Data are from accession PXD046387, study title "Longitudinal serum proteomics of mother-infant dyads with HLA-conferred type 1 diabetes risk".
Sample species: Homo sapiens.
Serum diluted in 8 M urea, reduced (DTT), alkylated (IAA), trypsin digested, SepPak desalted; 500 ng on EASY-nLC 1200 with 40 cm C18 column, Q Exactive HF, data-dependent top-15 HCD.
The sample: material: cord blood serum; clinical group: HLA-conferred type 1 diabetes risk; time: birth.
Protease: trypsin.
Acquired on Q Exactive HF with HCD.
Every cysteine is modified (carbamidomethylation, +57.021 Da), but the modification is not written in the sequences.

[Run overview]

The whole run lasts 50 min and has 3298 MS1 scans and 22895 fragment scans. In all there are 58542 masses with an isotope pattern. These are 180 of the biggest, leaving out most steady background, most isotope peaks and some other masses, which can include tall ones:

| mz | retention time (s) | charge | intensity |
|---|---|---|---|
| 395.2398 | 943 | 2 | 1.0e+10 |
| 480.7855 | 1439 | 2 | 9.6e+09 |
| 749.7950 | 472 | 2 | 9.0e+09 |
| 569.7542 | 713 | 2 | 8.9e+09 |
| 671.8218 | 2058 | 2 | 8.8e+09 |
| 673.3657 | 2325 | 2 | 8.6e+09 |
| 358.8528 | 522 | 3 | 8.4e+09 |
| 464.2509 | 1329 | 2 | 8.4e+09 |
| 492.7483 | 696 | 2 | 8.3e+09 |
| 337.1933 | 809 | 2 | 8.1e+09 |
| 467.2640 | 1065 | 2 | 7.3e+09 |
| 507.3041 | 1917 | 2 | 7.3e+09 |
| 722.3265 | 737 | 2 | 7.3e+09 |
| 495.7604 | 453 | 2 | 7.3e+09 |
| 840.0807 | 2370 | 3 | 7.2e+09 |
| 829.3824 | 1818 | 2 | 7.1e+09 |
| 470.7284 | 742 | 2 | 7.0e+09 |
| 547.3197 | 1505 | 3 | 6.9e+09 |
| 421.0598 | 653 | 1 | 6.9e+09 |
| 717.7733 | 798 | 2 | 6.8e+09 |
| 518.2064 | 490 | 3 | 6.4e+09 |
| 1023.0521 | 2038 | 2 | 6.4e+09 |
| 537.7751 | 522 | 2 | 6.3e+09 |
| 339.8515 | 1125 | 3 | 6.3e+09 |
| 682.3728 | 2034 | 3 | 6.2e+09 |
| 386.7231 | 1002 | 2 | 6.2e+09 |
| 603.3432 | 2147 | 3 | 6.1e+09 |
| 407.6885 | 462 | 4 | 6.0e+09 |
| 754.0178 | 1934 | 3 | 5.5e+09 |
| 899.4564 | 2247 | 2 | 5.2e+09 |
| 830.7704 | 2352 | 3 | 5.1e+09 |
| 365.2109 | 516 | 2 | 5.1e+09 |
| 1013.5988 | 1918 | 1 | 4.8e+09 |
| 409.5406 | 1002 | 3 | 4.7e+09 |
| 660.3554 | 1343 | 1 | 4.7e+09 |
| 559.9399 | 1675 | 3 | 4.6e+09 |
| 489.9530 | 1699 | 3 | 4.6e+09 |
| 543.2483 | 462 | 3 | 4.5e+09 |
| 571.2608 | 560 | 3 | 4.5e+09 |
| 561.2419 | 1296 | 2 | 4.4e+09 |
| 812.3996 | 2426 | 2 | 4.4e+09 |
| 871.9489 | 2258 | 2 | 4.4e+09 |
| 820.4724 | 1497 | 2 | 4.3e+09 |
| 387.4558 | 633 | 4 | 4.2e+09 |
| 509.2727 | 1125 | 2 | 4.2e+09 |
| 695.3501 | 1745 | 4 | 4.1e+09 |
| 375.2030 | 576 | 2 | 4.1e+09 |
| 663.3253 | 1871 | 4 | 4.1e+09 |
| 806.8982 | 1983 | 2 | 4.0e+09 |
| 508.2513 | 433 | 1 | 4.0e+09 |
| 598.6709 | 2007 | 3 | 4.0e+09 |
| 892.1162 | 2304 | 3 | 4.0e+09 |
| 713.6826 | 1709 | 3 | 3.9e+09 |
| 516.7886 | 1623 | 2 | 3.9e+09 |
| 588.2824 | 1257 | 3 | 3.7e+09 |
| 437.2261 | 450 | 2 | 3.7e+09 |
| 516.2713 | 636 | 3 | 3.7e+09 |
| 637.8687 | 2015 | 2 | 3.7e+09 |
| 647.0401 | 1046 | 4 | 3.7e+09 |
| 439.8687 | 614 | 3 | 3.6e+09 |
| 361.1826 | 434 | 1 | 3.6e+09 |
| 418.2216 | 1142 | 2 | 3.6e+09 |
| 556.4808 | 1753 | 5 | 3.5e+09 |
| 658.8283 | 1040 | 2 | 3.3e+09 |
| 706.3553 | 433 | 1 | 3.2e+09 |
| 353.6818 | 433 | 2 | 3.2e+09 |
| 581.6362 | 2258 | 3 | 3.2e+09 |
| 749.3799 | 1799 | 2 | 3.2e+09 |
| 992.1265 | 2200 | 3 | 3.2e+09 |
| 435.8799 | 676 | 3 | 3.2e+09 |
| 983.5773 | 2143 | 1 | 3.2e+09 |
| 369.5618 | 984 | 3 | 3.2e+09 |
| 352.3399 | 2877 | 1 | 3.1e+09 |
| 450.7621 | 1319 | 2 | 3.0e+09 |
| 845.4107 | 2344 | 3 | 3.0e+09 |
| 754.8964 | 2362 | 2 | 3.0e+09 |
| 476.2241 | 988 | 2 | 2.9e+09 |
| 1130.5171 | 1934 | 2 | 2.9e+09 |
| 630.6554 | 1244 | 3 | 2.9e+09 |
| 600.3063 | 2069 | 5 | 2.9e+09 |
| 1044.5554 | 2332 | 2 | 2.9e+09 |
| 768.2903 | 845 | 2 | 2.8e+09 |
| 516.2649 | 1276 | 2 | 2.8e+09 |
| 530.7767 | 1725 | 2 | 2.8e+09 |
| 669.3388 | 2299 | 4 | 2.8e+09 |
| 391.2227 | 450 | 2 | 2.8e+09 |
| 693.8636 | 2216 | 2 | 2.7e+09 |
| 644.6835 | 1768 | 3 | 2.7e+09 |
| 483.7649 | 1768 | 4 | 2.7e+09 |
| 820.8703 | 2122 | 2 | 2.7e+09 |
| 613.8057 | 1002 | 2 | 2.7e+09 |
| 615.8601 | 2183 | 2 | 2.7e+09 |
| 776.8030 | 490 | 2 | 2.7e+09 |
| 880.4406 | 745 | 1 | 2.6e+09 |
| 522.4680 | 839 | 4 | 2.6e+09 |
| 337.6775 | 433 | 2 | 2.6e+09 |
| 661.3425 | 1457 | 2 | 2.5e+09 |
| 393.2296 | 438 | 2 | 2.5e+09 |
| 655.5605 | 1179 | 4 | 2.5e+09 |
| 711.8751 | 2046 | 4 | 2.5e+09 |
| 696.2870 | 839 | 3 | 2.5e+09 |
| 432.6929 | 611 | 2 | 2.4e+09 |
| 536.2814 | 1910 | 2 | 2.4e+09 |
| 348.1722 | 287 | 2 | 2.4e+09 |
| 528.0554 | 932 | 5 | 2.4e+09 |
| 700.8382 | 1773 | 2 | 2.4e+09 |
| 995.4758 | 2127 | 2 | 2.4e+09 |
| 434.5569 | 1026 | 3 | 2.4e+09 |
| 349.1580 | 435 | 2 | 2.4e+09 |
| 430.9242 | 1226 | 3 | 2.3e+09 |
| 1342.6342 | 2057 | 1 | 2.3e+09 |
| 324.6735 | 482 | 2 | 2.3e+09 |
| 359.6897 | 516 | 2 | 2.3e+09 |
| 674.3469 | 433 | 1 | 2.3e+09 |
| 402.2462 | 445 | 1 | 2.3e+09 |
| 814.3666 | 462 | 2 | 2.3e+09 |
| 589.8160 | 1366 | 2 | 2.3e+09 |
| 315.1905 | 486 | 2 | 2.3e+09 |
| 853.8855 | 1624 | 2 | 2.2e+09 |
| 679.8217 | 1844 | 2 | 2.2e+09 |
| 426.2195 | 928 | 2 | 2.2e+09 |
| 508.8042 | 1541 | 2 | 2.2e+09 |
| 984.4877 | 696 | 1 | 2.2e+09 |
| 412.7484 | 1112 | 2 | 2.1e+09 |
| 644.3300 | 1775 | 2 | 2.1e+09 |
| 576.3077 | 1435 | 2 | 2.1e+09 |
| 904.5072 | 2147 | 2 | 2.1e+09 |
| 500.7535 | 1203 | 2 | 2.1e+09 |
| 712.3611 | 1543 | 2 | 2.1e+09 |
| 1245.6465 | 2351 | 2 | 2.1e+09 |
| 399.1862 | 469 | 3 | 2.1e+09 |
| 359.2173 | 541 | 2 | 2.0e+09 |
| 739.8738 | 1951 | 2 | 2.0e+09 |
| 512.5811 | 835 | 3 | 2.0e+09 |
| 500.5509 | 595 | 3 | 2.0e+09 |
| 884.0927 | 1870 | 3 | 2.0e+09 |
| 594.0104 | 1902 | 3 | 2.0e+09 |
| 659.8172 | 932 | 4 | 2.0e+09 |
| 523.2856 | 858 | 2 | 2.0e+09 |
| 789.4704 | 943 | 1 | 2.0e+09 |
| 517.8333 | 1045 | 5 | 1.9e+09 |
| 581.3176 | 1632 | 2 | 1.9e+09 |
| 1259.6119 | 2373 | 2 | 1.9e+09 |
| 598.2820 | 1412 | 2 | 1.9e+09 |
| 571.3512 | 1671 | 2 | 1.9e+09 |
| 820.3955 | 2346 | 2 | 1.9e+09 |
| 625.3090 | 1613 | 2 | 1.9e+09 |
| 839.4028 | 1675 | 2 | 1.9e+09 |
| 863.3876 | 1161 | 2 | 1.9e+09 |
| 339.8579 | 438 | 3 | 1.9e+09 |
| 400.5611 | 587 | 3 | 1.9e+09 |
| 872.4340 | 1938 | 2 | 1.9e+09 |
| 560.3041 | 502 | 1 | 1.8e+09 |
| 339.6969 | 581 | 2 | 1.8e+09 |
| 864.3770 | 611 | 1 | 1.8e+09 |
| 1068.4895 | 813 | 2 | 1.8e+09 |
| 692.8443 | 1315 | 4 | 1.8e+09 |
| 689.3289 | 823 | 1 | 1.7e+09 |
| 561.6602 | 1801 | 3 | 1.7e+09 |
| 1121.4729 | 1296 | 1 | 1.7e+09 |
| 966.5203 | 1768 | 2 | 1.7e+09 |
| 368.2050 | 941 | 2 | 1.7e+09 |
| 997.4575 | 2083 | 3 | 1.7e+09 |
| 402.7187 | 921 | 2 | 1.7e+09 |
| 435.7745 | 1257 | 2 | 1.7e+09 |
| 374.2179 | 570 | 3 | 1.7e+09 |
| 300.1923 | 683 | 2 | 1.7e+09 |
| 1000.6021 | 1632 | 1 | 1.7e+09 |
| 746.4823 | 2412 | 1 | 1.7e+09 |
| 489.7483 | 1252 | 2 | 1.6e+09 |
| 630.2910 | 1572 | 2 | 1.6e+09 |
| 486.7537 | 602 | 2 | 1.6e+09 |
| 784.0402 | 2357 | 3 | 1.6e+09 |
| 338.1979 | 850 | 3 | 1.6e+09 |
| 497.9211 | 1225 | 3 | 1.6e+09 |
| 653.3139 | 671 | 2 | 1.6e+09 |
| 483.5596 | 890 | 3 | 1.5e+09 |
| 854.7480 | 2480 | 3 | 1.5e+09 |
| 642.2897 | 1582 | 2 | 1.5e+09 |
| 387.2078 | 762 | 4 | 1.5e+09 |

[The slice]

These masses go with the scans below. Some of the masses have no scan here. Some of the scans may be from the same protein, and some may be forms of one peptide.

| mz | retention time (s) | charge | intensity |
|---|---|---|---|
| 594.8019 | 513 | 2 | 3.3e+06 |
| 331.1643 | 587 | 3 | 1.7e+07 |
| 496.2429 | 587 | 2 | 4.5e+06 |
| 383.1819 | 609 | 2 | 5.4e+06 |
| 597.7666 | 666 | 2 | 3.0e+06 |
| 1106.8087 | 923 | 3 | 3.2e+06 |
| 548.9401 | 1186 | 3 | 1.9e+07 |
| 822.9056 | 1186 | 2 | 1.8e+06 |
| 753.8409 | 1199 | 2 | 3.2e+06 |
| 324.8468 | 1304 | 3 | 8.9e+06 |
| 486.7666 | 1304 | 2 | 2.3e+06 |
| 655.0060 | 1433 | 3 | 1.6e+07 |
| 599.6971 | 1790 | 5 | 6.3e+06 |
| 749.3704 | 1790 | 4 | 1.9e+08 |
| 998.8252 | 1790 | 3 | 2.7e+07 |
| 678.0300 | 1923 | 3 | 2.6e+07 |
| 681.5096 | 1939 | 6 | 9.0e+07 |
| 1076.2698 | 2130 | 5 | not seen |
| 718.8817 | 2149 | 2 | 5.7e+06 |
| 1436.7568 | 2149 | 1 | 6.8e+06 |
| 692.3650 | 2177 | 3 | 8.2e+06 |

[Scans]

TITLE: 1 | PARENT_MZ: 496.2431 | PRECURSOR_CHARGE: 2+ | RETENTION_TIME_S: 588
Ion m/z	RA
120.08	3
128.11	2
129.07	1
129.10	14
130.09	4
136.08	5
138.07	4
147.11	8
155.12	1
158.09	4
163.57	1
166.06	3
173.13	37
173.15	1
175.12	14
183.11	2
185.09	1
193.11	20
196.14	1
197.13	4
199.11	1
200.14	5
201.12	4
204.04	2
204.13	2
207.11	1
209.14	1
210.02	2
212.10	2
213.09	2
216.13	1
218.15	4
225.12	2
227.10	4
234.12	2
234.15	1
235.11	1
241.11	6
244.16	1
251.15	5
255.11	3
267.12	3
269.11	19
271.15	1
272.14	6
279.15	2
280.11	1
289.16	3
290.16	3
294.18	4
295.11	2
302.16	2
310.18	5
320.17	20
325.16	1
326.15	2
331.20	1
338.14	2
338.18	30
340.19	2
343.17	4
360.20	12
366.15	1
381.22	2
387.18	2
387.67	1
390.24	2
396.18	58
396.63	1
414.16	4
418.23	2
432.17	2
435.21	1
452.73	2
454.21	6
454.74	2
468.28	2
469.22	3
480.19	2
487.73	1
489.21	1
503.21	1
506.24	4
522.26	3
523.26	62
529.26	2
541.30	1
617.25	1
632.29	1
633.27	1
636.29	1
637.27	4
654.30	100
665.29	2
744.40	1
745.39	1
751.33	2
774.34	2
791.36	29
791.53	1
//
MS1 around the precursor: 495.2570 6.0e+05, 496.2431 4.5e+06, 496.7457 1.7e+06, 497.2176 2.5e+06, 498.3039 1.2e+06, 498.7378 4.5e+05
Peak annotations: y5 = 654.30, y4 = 523.26, y6++ = 396.18, a2 = 173.13, b3 = 338.18, y6 = 791.36, b3-H2O = 320.17, internal-HM = 269.11, y1 = 175.12, y3 = 360.20, internal-HM-CO = 241.11, y2-NH3 = 272.14, immonium Y = 136.08, internal-LH = 251.15, y1-NH3 = 158.09, y3-NH3 = 343.17, y5-NH3 = 637.27, y4-NH3 = 506.24, b2 = 201.12, b4 = 469.22, internal-MY-CO = 267.12, y2 = 289.16, y6-NH3 = 774.34, internal-MYAN = 480.19, internal-MY = 295.11, b2-H2O = 183.11, internal-HMY = 432.17, y7++ = 452.73, y6-NH3++ = 387.67, internal-YA-CO = 207.11, internal-HMYA = 503.21, y2-H2O = 271.15, internal-YA = 235.11, internal-MYA = 366.15, precursor-NH3++ = 487.73, b5 = 632.29
Sequence: SLHMYANR
Chance of being right: 99%

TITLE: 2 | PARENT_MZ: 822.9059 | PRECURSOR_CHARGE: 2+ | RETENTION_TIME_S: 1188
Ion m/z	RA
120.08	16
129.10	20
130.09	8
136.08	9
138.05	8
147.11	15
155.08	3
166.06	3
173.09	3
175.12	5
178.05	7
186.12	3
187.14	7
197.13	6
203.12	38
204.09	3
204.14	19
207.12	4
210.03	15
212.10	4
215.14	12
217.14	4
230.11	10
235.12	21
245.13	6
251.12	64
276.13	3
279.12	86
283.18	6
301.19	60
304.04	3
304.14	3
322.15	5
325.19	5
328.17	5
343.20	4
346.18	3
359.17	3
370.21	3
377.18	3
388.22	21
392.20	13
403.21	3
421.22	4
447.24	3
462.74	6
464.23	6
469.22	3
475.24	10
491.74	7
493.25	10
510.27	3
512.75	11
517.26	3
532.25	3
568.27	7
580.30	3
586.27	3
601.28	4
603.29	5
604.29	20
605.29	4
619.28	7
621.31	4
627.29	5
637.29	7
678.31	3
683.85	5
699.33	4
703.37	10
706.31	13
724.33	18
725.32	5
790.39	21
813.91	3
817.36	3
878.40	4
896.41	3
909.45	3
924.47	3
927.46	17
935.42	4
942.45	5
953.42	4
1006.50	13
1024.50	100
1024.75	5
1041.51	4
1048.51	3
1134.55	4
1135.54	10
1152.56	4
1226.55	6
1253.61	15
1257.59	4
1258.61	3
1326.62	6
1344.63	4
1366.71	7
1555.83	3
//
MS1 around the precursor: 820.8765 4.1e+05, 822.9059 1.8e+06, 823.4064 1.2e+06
Peak annotations: y10 = 1024.50, b2 = 279.12, a2 = 251.12, y3 = 301.19, y8 = 790.39, y4 = 388.22, internal-PH = 235.12, y6 = 604.29, y1-H2O = 129.10, y2 = 204.14, y9 = 927.46, immonium F = 120.08, y1 = 147.11, y12 = 1253.61, b3 = 392.20, y10-H2O = 1006.50, internal-LT = 215.14, y10++ = 512.75, internal-TQ = 230.11, y11-NH3 = 1135.54, b4 = 493.25, y7 = 703.37, b4-H2O = 475.24, y1-NH3 = 130.09, internal-PHSVSE = 637.29, y13 = 1366.71, y11-NH3++ = 568.27, internal-LT-CO = 187.14, internal-ML = 245.13, y9++ = 464.23, y3-H2O = 283.18, b12-H2O = 1326.62, internal-LT-H2O = 197.13, b5-H2O = 603.29, internal-MLT-H2O = 328.17, b8 = 942.45, internal-PHS = 322.15, y13++ = 683.85, b9 = 1041.51, y11 = 1152.56, b11 = 1257.59, internal-PH-CO = 207.12, b5 = 621.31, internal-ML-CO = 217.14, internal-PHSV = 421.22, b12 = 1344.63, y11-H2O = 1134.55, internal-TQ-H2O = 212.10, y4-H2O = 370.21, y2-H2O = 186.12, y9-H2O = 909.45, internal-PG = 155.08, y6-H2O = 586.27, internal-MLT = 346.18, precursor-H2O++ = 813.91, y5 = 517.26, internal-PHS-H2O = 304.14
Sequence: FMLTQPHSVSESPGK
Chance of being right: 99%

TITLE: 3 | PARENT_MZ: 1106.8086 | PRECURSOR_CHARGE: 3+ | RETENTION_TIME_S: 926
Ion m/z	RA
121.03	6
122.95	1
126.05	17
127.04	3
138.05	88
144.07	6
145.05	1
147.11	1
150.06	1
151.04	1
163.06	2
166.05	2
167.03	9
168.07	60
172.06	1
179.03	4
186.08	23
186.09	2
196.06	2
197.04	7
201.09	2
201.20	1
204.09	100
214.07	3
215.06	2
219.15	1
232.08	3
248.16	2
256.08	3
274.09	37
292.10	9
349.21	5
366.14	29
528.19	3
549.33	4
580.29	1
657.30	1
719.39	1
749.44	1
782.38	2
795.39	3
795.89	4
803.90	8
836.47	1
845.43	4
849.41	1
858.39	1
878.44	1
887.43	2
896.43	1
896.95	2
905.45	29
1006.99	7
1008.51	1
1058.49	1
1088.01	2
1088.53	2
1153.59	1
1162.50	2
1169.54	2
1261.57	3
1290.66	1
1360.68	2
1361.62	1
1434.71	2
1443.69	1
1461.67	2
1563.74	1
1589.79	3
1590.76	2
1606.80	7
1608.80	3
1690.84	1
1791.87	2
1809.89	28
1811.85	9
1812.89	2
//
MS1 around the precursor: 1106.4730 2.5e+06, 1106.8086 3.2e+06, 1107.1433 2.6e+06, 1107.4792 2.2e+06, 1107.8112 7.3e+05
Peak annotations: oxonium HexNAc = 204.09, oxonium HexNAc fragment = 138.05, oxonium HexNAc-2H2O = 168.07, oxonium NeuAc-H2O = 274.09, oxonium HexHexNAc = 366.14, Y1++ = 905.45, Y1 = 1809.89, oxonium HexNAc-H2O = 186.08, oxonium NeuAc = 292.10, Y0++ = 803.90, Y2++ = 1006.99, Y0 = 1606.80, oxonium HexNAc fragment = 144.07, y3 = 349.21, y5 = 549.33, oxonium Hex2HexNAc = 528.19, Y3++ = 1088.01, y2 = 248.16, y13 = 1360.68, y1 = 147.11, y8 = 836.47, b10 = 1058.49, y7 = 749.44, b6 = 657.30, a2 = 219.15
Sequence: FVEGSHN(HexNAc3Hex5NeuAc1)STVSLTTK as its M+1 isotope
Chance of being right: 90%

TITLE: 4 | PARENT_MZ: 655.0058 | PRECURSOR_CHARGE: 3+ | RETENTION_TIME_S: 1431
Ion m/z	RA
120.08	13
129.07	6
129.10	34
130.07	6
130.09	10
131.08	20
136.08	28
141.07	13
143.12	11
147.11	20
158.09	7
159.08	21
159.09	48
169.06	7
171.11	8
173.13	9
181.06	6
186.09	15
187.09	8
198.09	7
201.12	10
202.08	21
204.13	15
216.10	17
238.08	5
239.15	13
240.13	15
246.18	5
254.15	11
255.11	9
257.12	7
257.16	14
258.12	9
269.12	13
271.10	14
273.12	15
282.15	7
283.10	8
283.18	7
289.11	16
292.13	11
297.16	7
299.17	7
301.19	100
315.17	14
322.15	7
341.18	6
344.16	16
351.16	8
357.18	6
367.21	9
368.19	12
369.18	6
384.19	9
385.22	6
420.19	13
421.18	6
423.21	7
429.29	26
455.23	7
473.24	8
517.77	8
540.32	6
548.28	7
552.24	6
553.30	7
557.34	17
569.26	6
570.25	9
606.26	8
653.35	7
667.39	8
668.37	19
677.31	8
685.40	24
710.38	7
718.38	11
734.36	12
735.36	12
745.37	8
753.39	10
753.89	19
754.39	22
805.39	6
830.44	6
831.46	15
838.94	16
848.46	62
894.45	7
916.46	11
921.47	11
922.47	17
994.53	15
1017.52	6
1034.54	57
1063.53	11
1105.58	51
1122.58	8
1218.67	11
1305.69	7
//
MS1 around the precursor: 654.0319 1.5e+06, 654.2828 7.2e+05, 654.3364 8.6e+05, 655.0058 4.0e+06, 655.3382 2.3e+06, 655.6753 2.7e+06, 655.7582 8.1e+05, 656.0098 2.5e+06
Peak annotations: no ion series assigned
Sequence: unassigned

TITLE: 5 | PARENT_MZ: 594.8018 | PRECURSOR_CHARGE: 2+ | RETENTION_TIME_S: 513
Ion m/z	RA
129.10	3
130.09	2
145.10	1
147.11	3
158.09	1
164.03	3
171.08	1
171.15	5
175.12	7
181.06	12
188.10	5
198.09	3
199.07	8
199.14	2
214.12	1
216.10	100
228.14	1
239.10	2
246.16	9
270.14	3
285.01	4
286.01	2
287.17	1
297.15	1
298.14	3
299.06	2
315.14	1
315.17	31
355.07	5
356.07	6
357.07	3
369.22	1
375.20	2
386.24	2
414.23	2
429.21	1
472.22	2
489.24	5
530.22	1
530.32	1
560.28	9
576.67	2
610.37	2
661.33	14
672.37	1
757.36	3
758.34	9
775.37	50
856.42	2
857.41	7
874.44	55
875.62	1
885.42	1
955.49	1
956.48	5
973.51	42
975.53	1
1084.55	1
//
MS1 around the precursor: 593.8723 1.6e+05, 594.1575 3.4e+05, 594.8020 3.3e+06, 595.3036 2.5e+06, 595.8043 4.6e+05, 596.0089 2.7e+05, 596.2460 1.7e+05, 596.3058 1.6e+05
Peak annotations: b2 = 216.10, y8 = 874.44, y7 = 775.37, y9 = 973.51, b3 = 315.17, y6 = 661.33, y2 = 246.16, y5 = 560.28, y7-NH3 = 758.34, b2-NH3 = 199.07, y8-NH3 = 857.41, y1 = 175.12, y4 = 489.24, internal-VV-CO = 171.15, a2 = 188.10, y9-NH3 = 956.48, b3-NH3 = 298.14, y7-H2O = 757.36, b2-H2O = 198.09, b4 = 414.23, y8-H2O = 856.42, internal-VV = 199.14, y3 = 375.20, y4-NH3 = 472.22, a4 = 386.24, internal-QV = 228.14, b3-H2O = 297.15, y1-NH3 = 158.09, internal-VN = 214.12, y9-H2O = 955.49, a3 = 287.17
Sequence: SQVVNTANEAR
Chance of being right: 99%

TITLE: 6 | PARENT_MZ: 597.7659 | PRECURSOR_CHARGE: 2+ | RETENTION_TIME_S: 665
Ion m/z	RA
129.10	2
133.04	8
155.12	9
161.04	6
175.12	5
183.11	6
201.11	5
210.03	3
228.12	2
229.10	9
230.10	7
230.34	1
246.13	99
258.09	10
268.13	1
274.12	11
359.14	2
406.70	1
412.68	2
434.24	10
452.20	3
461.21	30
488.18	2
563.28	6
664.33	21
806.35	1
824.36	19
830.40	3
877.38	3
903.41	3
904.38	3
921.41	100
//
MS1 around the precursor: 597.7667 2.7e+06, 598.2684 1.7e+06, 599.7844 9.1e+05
Peak annotations: y8 = 921.41, a2 = 246.13, y8++ = 461.21, y6 = 664.33, y7 = 824.36, b2 = 274.12, internal-PC = 258.09, y4 = 434.24, a1 = 133.04, internal-PC-CO = 230.10, y5 = 563.28, y1 = 175.12, y8-NH3 = 904.38, y8-H2O++ = 452.20, y8-H2O = 903.41, internal-PCTE = 488.18, y7++ = 412.68, internal-PCT = 359.14, y7-H2O = 806.35
Sequence: CLPCTEGTTR
Chance of being right: 99%

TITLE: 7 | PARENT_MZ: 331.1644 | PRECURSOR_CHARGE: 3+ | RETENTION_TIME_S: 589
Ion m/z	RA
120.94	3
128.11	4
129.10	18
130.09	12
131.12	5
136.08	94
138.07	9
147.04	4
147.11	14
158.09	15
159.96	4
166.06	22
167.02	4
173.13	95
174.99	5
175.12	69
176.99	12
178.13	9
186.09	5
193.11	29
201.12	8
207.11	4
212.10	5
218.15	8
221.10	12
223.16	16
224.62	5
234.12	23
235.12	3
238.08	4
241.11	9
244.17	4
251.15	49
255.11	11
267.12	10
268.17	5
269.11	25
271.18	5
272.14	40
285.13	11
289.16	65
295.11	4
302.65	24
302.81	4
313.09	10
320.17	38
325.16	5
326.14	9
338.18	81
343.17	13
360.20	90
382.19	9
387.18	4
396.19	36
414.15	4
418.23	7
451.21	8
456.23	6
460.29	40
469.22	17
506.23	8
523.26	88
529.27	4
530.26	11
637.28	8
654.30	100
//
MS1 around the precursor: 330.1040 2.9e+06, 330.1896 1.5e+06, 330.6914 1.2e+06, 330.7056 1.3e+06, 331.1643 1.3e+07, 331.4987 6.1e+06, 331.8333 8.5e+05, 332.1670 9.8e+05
The same neutral mass as scan 1, at another charge and at about the same time. Recurring here: scan 1's b3, b4, y1, y2, y3, y4, y5 and y6++.
Peak annotations: y5 = 654.30, a2 = 173.13, immonium Y = 136.08, y3 = 360.20, y4 = 523.26, b3 = 338.18, y1 = 175.12, y2 = 289.16, internal-LH = 251.15, y2-NH3 = 272.14, b3-H2O = 320.17, y6++ = 396.19, internal-HM = 269.11, b4 = 469.22, internal-LH-CO = 223.16, y1-NH3 = 158.09, y3-NH3 = 343.17, internal-MY-CO = 267.12, internal-LHM = 382.19, internal-HM-CO = 241.11, b2 = 201.12, b4-H2O = 451.21, y4-NH3 = 506.23, y5-NH3 = 637.28, precursor-H2O+++ = 325.16, internal-AN = 186.09, internal-MY = 295.11
Sequence: SLHMYANR
Chance of being right: 99%

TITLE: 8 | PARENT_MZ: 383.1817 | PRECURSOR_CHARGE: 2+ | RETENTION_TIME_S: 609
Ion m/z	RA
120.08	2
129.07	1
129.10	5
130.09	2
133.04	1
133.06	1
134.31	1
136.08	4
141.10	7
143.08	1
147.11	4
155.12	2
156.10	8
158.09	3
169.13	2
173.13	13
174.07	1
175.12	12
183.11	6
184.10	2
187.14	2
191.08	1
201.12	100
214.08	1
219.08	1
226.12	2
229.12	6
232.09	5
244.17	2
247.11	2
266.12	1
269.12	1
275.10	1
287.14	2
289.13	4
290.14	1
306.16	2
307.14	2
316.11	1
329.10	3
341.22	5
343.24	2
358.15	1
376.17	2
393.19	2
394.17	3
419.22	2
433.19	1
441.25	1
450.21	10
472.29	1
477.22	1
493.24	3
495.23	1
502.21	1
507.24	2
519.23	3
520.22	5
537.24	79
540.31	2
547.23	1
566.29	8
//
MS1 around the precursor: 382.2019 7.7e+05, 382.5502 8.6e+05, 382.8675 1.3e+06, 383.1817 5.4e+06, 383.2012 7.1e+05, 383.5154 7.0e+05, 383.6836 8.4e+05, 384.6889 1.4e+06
Peak annotations: a2 = 201.12, y5 = 537.24, y1 = 175.12, y4 = 450.21, b2 = 229.12, internal-SGS = 232.09, y5-NH3 = 520.22, y2-NH3 = 289.13, y1-NH3 = 158.09, y5-H2O = 519.23, y3 = 393.19, y3-NH3 = 376.17, y2 = 306.16, y5++ = 269.12, internal-SM-CO = 191.08, internal-SGS-H2O = 214.08, internal-SM = 219.08
Sequence: DISGSMR
Chance of being right: 98%

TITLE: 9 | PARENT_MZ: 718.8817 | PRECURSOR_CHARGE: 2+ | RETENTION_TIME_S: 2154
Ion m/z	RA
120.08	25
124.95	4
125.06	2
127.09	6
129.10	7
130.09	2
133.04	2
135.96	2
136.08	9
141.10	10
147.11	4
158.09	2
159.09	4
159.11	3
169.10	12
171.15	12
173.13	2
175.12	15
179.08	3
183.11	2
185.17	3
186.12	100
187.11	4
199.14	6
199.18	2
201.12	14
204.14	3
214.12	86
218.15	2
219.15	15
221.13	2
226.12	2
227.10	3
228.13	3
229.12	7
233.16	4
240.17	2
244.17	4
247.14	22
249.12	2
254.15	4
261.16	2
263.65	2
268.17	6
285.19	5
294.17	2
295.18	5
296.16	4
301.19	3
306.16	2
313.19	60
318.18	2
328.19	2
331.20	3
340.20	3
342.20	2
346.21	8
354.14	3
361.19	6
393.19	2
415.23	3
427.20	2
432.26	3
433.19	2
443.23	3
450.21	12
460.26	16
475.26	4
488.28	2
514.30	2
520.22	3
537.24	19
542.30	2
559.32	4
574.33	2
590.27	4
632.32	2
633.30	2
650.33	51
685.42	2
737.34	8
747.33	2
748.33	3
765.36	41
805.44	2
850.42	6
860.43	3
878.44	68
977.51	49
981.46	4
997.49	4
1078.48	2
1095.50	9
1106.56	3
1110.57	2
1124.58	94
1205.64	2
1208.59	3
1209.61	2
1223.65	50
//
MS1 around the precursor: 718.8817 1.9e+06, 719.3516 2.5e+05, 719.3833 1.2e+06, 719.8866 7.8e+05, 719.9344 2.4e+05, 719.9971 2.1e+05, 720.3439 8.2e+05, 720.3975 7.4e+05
Against scan 8, the neutral mass is about 671.40 Da heavier. Recurring here: that scan's y1, y2, y3, y4 and y5.
Peak annotations: a2 = 186.12, y10 = 1124.58, b2 = 214.12, y8 = 878.44, b3 = 313.19, y6 = 650.33, y11 = 1223.65, y9 = 977.51, y7 = 765.36, immonium F = 120.08, internal-VF = 247.14, y5 = 537.24, b4 = 460.26, y1 = 175.12, internal-VF-CO = 219.15, internal-IS = 201.12, y4 = 450.21, internal-VV-CO = 171.15, internal-VVF = 346.21, internal-ID = 229.12, internal-VV = 199.14, b3-H2O = 295.18, a3 = 285.19, b3-NH3 = 296.16, b5 = 559.32, internal-FVID = 475.26, y8-H2O = 860.43, y10-H2O = 1106.56, y5-NH3 = 520.22, y7-NH3 = 748.33, a4 = 432.26, b4-NH3 = 443.23, y1-NH3 = 158.09, internal-IS-CO = 173.13, y4-NH3 = 433.19, internal-IDI = 342.20, b5-NH3 = 542.30, y2 = 306.16, internal-IS-H2O = 183.11, y3 = 393.19, y11-H2O = 1205.64, y6-H2O = 632.32, y6-NH3 = 633.30
Sequence: NVVFVIDISGSMR
Chance of being right: 99%

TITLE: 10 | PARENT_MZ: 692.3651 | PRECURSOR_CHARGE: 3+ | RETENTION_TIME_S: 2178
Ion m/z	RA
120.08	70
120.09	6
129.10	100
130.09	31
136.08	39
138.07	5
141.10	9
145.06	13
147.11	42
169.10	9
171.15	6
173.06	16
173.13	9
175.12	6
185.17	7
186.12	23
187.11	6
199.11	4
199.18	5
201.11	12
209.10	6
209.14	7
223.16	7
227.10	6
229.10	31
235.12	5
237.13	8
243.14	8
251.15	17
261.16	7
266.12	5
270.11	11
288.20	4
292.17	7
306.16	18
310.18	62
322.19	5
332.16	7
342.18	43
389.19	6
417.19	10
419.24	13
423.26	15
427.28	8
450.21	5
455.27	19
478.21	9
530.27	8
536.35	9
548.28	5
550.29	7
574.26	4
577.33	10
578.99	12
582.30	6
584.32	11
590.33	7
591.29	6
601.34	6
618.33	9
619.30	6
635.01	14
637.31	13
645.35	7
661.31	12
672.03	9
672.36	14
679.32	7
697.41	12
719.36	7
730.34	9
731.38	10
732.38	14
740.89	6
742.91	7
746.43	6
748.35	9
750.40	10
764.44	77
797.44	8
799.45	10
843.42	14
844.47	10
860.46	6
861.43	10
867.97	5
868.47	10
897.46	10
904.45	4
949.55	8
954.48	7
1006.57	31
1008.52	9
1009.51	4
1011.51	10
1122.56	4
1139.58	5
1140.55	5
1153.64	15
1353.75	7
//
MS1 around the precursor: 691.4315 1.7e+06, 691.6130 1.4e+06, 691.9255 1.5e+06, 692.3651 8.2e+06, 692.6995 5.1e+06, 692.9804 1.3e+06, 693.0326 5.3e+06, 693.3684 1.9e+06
Peak annotations: y1-H2O = 129.10, y6 = 764.44, immonium F = 120.08, y2 = 310.18, internal-PMI = 342.18, y1 = 147.11, immonium Y = 136.08, y1-NH3 = 130.09, y9 = 1006.57, internal-PMII = 455.27, internal-PAH = 306.16, b1 = 173.06, y10 = 1153.64, y3 = 423.26, y17+++ = 635.01, internal-PAHL = 419.24, a1 = 145.06, internal-PAHLMS = 637.31, y15+++ = 578.99, b2 = 270.11, y14++ = 799.45, y10++ = 577.33, y15++ 13C = 868.47, b4 = 478.21, y4 = 536.35, internal-PMIIY = 618.33, internal-GGK = 243.14, y8 = 949.55, y2-H2O = 292.17, y12 = 1353.75, y13++ = 742.91, internal-LMS = 332.16, b5 = 591.29, y15++ = 867.97, internal-AHL = 322.19, a4 = 450.21, b8-H2O = 904.45
Sequence: (carb)-EPAHLMSLFGGKPMIIYK
Chance of being right: 90%

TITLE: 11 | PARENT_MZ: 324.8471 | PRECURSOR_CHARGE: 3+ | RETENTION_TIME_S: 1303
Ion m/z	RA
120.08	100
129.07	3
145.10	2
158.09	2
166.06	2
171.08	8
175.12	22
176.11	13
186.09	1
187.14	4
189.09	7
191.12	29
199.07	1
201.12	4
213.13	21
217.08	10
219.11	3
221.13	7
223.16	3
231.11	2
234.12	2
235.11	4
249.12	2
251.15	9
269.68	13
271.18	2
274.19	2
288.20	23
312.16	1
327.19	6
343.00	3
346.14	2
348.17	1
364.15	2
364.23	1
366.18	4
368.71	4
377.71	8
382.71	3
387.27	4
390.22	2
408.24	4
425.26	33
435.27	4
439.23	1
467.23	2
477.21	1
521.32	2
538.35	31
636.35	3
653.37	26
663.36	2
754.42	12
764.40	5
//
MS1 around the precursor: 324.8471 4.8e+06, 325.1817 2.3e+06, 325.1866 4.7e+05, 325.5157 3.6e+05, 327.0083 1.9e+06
Peak annotations: immonium F = 120.08, y3 = 425.26, y4 = 538.35, a2 = 191.12, y5 = 653.37, y2 = 288.20, y1 = 175.12, y3++ = 213.13, y4++ = 269.68, y6 = 754.42, internal-TD = 217.08, internal-LH = 251.15, y6++ = 377.71, internal-FT-CO = 221.13, internal-TD-CO = 189.09, y5++ = 327.19, y6-H2O++ = 368.71, internal-DLH = 366.18, y3-NH3 = 408.24, internal-LH-CO = 223.16, b2 = 219.11, y5-NH3 = 636.35, y4-NH3 = 521.32, internal-FTD-H2O = 346.14, y2-NH3 = 271.18, internal-FT-H2O = 231.11, y1-NH3 = 158.09, internal-TDLH = 467.23, internal-FT = 249.12, internal-FTD = 364.15, internal-TD-H2O = 199.07, internal-LHL = 364.23
Sequence: AFTDLHLR
Chance of being right: 99%

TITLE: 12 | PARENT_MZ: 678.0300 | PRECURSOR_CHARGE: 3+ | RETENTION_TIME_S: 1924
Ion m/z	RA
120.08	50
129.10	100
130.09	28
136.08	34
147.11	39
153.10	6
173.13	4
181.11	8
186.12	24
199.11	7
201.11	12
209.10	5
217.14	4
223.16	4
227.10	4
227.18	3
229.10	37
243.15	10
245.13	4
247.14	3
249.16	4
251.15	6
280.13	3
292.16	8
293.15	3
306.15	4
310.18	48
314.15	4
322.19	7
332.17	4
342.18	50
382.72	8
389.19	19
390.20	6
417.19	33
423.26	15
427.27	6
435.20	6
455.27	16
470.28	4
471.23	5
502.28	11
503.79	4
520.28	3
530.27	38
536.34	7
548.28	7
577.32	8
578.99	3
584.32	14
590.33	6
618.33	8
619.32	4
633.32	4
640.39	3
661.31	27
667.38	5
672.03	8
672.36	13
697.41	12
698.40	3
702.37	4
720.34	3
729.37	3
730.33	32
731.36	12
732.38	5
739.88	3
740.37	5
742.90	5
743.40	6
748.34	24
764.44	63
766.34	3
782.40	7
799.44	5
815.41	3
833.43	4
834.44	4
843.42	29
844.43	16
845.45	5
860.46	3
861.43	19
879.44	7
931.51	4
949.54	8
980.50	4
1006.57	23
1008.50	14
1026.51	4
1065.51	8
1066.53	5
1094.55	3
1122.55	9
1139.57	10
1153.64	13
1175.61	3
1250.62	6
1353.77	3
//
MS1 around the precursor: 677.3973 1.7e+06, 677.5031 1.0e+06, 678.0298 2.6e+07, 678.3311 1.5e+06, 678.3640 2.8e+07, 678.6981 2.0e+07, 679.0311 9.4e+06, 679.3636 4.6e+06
Against scan 10, the neutral mass is about 43.01 Da lighter. The peaks in common include that scan's y4, y6, y9, y10, y10++, y13++, y14++ and y15+++. Shifted by that mass: that scan's b2 to 227.10, b4 to 435.20, b5 to 548.28.
Peak annotations: y1-H2O = 129.10, y6 = 764.44, internal-PMI = 342.18, immonium F = 120.08, y2 = 310.18, y1 = 147.11, b5-H2O = 530.27, internal-PM = 229.10, immonium Y = 136.08, b4-H2O = 417.19, y1-NH3 = 130.09, b6-H2O = 661.31, b7-H2O = 748.34, internal-GK = 186.12, y9 = 1006.57, b8-H2O = 861.43, internal-PMII = 455.27, y3 = 423.26, b9-H2O = 1008.50, precursor-NH3+++ = 672.36, y10 = 1153.64, internal-PM-CO = 201.11, internal-GGK = 243.15, b11-H2O = 1122.55, precursor-H2O+++ = 672.03, y2-H2O = 292.16, internal-PMIIY = 618.33, b10-H2O = 1065.51, internal-AH-CO = 181.11, y10++ = 577.32, y6++ = 382.72, internal-AHL = 322.19, y4 = 536.34, b5 = 548.28, a2 = 199.11, b8 = 879.44, b12-H2O = 1250.62, y13++ 13C = 743.40, internal-HL = 251.15, b4 = 435.20, y14++ = 799.44, internal-AH = 209.10, y5 = 667.38, y13++ = 742.90, y9++ = 503.79, internal-HL-CO = 223.16, b9 = 1026.51, internal-KPMI = 470.28, internal-LMS = 332.17, b2 = 227.10, internal-LMS-H2O = 314.15, internal-LM = 245.13, internal-LM-CO = 217.14, internal-PAH = 306.15, y15+++ = 578.99, b3-H2O = 280.13, internal-II = 227.18
Sequence: EPAHLMSLFGGKPMIIYK
Chance of being right: 99%

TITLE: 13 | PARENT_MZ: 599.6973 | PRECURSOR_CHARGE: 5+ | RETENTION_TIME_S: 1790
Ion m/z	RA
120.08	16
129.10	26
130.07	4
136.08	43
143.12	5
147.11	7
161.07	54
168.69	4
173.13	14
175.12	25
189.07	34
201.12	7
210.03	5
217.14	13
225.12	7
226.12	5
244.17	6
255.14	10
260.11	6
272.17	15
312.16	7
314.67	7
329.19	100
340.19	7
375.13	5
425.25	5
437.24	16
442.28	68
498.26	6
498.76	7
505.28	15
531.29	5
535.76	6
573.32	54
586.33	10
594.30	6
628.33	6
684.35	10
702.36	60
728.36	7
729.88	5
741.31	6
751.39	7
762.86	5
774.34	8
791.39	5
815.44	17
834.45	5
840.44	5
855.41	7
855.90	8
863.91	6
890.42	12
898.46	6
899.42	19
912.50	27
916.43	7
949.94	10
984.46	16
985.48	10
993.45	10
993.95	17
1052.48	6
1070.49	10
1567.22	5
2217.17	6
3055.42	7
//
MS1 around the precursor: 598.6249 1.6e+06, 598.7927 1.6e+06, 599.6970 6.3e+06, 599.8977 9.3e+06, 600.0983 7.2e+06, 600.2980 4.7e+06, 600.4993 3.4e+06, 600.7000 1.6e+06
Peak annotations: y3 = 329.19, y4 = 442.28, y6 = 702.36, a2 = 161.07, y5 = 573.32, b2 = 189.07, y8 = 912.50, y1 = 175.12, y7 = 815.44, b19++ 13C = 993.95, internal-PPLE = 437.24, b19-H2O++ = 984.46, y2 = 272.17, y9++ = 505.28, b19++ = 993.45, y2-NH3 = 255.14, y6-H2O = 684.35, b18++ = 949.94, y3-NH3 = 312.16, internal-PLE = 340.19, b9 = 916.43, b3 = 260.11, b4 = 375.13, y4-NH3 = 425.25
Sequence: GMADQDGLKPTIDKPSEDSPPLEMLGPR
Chance of being right: 99%

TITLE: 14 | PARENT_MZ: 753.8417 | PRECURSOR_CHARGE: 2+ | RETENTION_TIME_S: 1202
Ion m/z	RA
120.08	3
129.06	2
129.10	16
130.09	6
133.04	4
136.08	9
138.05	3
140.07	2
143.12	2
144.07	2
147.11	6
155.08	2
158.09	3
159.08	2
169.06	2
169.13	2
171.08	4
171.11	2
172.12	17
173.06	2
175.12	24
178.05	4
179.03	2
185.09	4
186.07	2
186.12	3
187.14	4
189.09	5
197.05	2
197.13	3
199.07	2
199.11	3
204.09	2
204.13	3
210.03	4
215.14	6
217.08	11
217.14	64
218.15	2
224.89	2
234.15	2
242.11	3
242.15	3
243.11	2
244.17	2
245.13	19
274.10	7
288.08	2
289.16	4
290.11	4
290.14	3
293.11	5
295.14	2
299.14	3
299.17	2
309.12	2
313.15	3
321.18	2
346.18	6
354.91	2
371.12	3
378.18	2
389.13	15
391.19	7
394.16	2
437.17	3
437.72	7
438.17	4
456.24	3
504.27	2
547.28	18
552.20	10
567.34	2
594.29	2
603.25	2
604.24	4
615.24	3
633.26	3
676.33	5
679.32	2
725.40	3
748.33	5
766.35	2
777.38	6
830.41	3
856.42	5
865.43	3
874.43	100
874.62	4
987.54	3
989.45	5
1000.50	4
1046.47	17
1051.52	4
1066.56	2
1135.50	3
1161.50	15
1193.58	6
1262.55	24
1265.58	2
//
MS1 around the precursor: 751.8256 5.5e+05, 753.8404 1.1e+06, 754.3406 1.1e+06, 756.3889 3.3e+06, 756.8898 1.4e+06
Peak annotations: y8 = 874.43, a2 = 217.14, y12 = 1262.55, y1 = 175.12, b2 = 245.13, y5 = 547.28, y10 = 1046.47, y11 = 1161.50, internal-TDGD = 389.13, internal-TD = 217.08, y8++ = 437.72, y3 = 391.19, b3 = 346.18, internal-LT = 215.14, y7 = 777.38, y6 = 676.33, internal-TD-CO = 189.09, y8-H2O = 856.42, y9 = 989.45, internal-LT-CO = 187.14, y1-NH3 = 158.09, internal-LT-H2O = 197.13, b6-H2O = 615.24, y2 = 290.14, b6 = 633.26, internal-PT = 199.11, internal-PT-CO = 171.11, y13-H2O++ = 679.32, internal-DG = 173.06, internal-DGD = 288.08, internal-TD-H2O = 199.07
Sequence: MLTDGDPTEGVTDR
Chance of being right: 99%

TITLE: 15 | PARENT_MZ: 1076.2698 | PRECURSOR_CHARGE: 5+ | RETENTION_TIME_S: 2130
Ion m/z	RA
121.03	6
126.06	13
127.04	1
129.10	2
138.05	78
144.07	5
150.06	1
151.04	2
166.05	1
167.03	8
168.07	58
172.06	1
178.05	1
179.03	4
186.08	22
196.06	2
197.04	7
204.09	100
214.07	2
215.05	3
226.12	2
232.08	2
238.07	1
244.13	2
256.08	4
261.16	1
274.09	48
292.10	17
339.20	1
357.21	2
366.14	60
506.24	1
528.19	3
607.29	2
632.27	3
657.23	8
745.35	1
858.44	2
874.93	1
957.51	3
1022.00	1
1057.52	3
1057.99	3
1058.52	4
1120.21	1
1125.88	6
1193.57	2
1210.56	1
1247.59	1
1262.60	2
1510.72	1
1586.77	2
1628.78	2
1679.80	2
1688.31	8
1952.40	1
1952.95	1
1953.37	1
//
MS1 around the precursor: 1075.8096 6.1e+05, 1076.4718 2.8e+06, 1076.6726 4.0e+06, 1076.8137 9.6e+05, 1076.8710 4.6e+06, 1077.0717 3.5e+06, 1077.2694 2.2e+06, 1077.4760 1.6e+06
Peak annotations: oxonium HexNAc = 204.09, oxonium HexNAc fragment = 138.05, oxonium HexHexNAc = 366.14, oxonium HexNAc-2H2O = 168.07, oxonium NeuAc-H2O = 274.09, oxonium HexNAc-H2O = 186.08, oxonium NeuAc = 292.10, Y1++ = 1688.31, oxonium HexHexNAcNeuAc = 657.23, Y1+++ = 1125.88, oxonium HexNAc fragment = 144.07, oxonium Hex2HexNAc = 528.19, b8 = 957.51, b18++ = 1057.52, b5 = 632.27, Y2+++ = 1193.57, b3 = 357.21, y5 = 607.29, b2-H2O = 226.12, b2 = 244.13, Y0++ = 1586.77, b7 = 858.44, y1-H2O = 129.10, Y3+++ = 1247.59, b17++ = 1022.00, y4 = 506.24, b6 = 745.35, b15++ = 874.93, b3-H2O = 339.20, y2 = 261.16
Sequence: DKICDLLVANNHFAHFFAPQN(HexNAc4Hex5NeuAc2)LTNMNK
Chance of being right: 90%

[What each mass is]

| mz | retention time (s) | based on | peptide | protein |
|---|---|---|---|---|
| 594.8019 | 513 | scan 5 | SQVVNTANEAR | ITIH1 |
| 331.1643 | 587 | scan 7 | SLHMYANR | APOB |
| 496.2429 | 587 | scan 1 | SLHMYANR | APOB |
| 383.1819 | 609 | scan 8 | DISGSMR | ITIH1 |
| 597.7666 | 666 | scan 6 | CLPCTEGTTR | CFB |
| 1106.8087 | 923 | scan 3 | FVEGSHN(HexNAc3Hex5NeuAc1)STVSLTTK as its M+1 isotope | APOB |
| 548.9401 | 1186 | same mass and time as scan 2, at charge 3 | FMLTQPHSVSESPGK | IGLV6-57 |
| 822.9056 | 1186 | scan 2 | FMLTQPHSVSESPGK | IGLV6-57 |
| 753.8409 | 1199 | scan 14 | MLTDGDPTEGVTDR | ITIH1 |
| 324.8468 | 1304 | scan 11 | AFTDLHLR | APOB |
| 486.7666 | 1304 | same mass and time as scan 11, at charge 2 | AFTDLHLR | APOB |
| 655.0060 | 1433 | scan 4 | unassigned | - |
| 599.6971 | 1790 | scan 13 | GMADQDGLKPTIDKPSEDSPPLEMLGPR | ITIH1 |
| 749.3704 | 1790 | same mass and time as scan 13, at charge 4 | GMADQDGLKPTIDKPSEDSPPLEMLGPR | ITIH1 |
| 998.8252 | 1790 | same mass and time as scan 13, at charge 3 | GMADQDGLKPTIDKPSEDSPPLEMLGPR | ITIH1 |
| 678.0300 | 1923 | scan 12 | EPAHLMSLFGGKPMIIYK | GSN |
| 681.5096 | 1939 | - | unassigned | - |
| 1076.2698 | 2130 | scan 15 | DKICDLLVANNHFAHFFAPQN(HexNAc4Hex5NeuAc2)LTNMNK | ITIH1 |
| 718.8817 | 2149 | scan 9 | NVVFVIDISGSMR | ITIH1 |
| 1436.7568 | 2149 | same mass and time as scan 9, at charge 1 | NVVFVIDISGSMR | ITIH1 |
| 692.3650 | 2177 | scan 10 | (carb)-EPAHLMSLFGGKPMIIYK | GSN |

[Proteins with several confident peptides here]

- Scans 1, 3, 7 and 11: 3 peptides of Apolipoprotein B-100 (APOB, P04114). These scans cover residues 1203-1210, 3405-3419 and 3982-3989 of its 4563 residues.
- Scans 5, 8, 9, 13, 14 and 15: 6 peptides of Inter-alpha-trypsin inhibitor heavy chain H1 (ITIH1, P19827). These scans cover residues 73-83, 265-304, 400-413 and 613-640 of its 911 residues.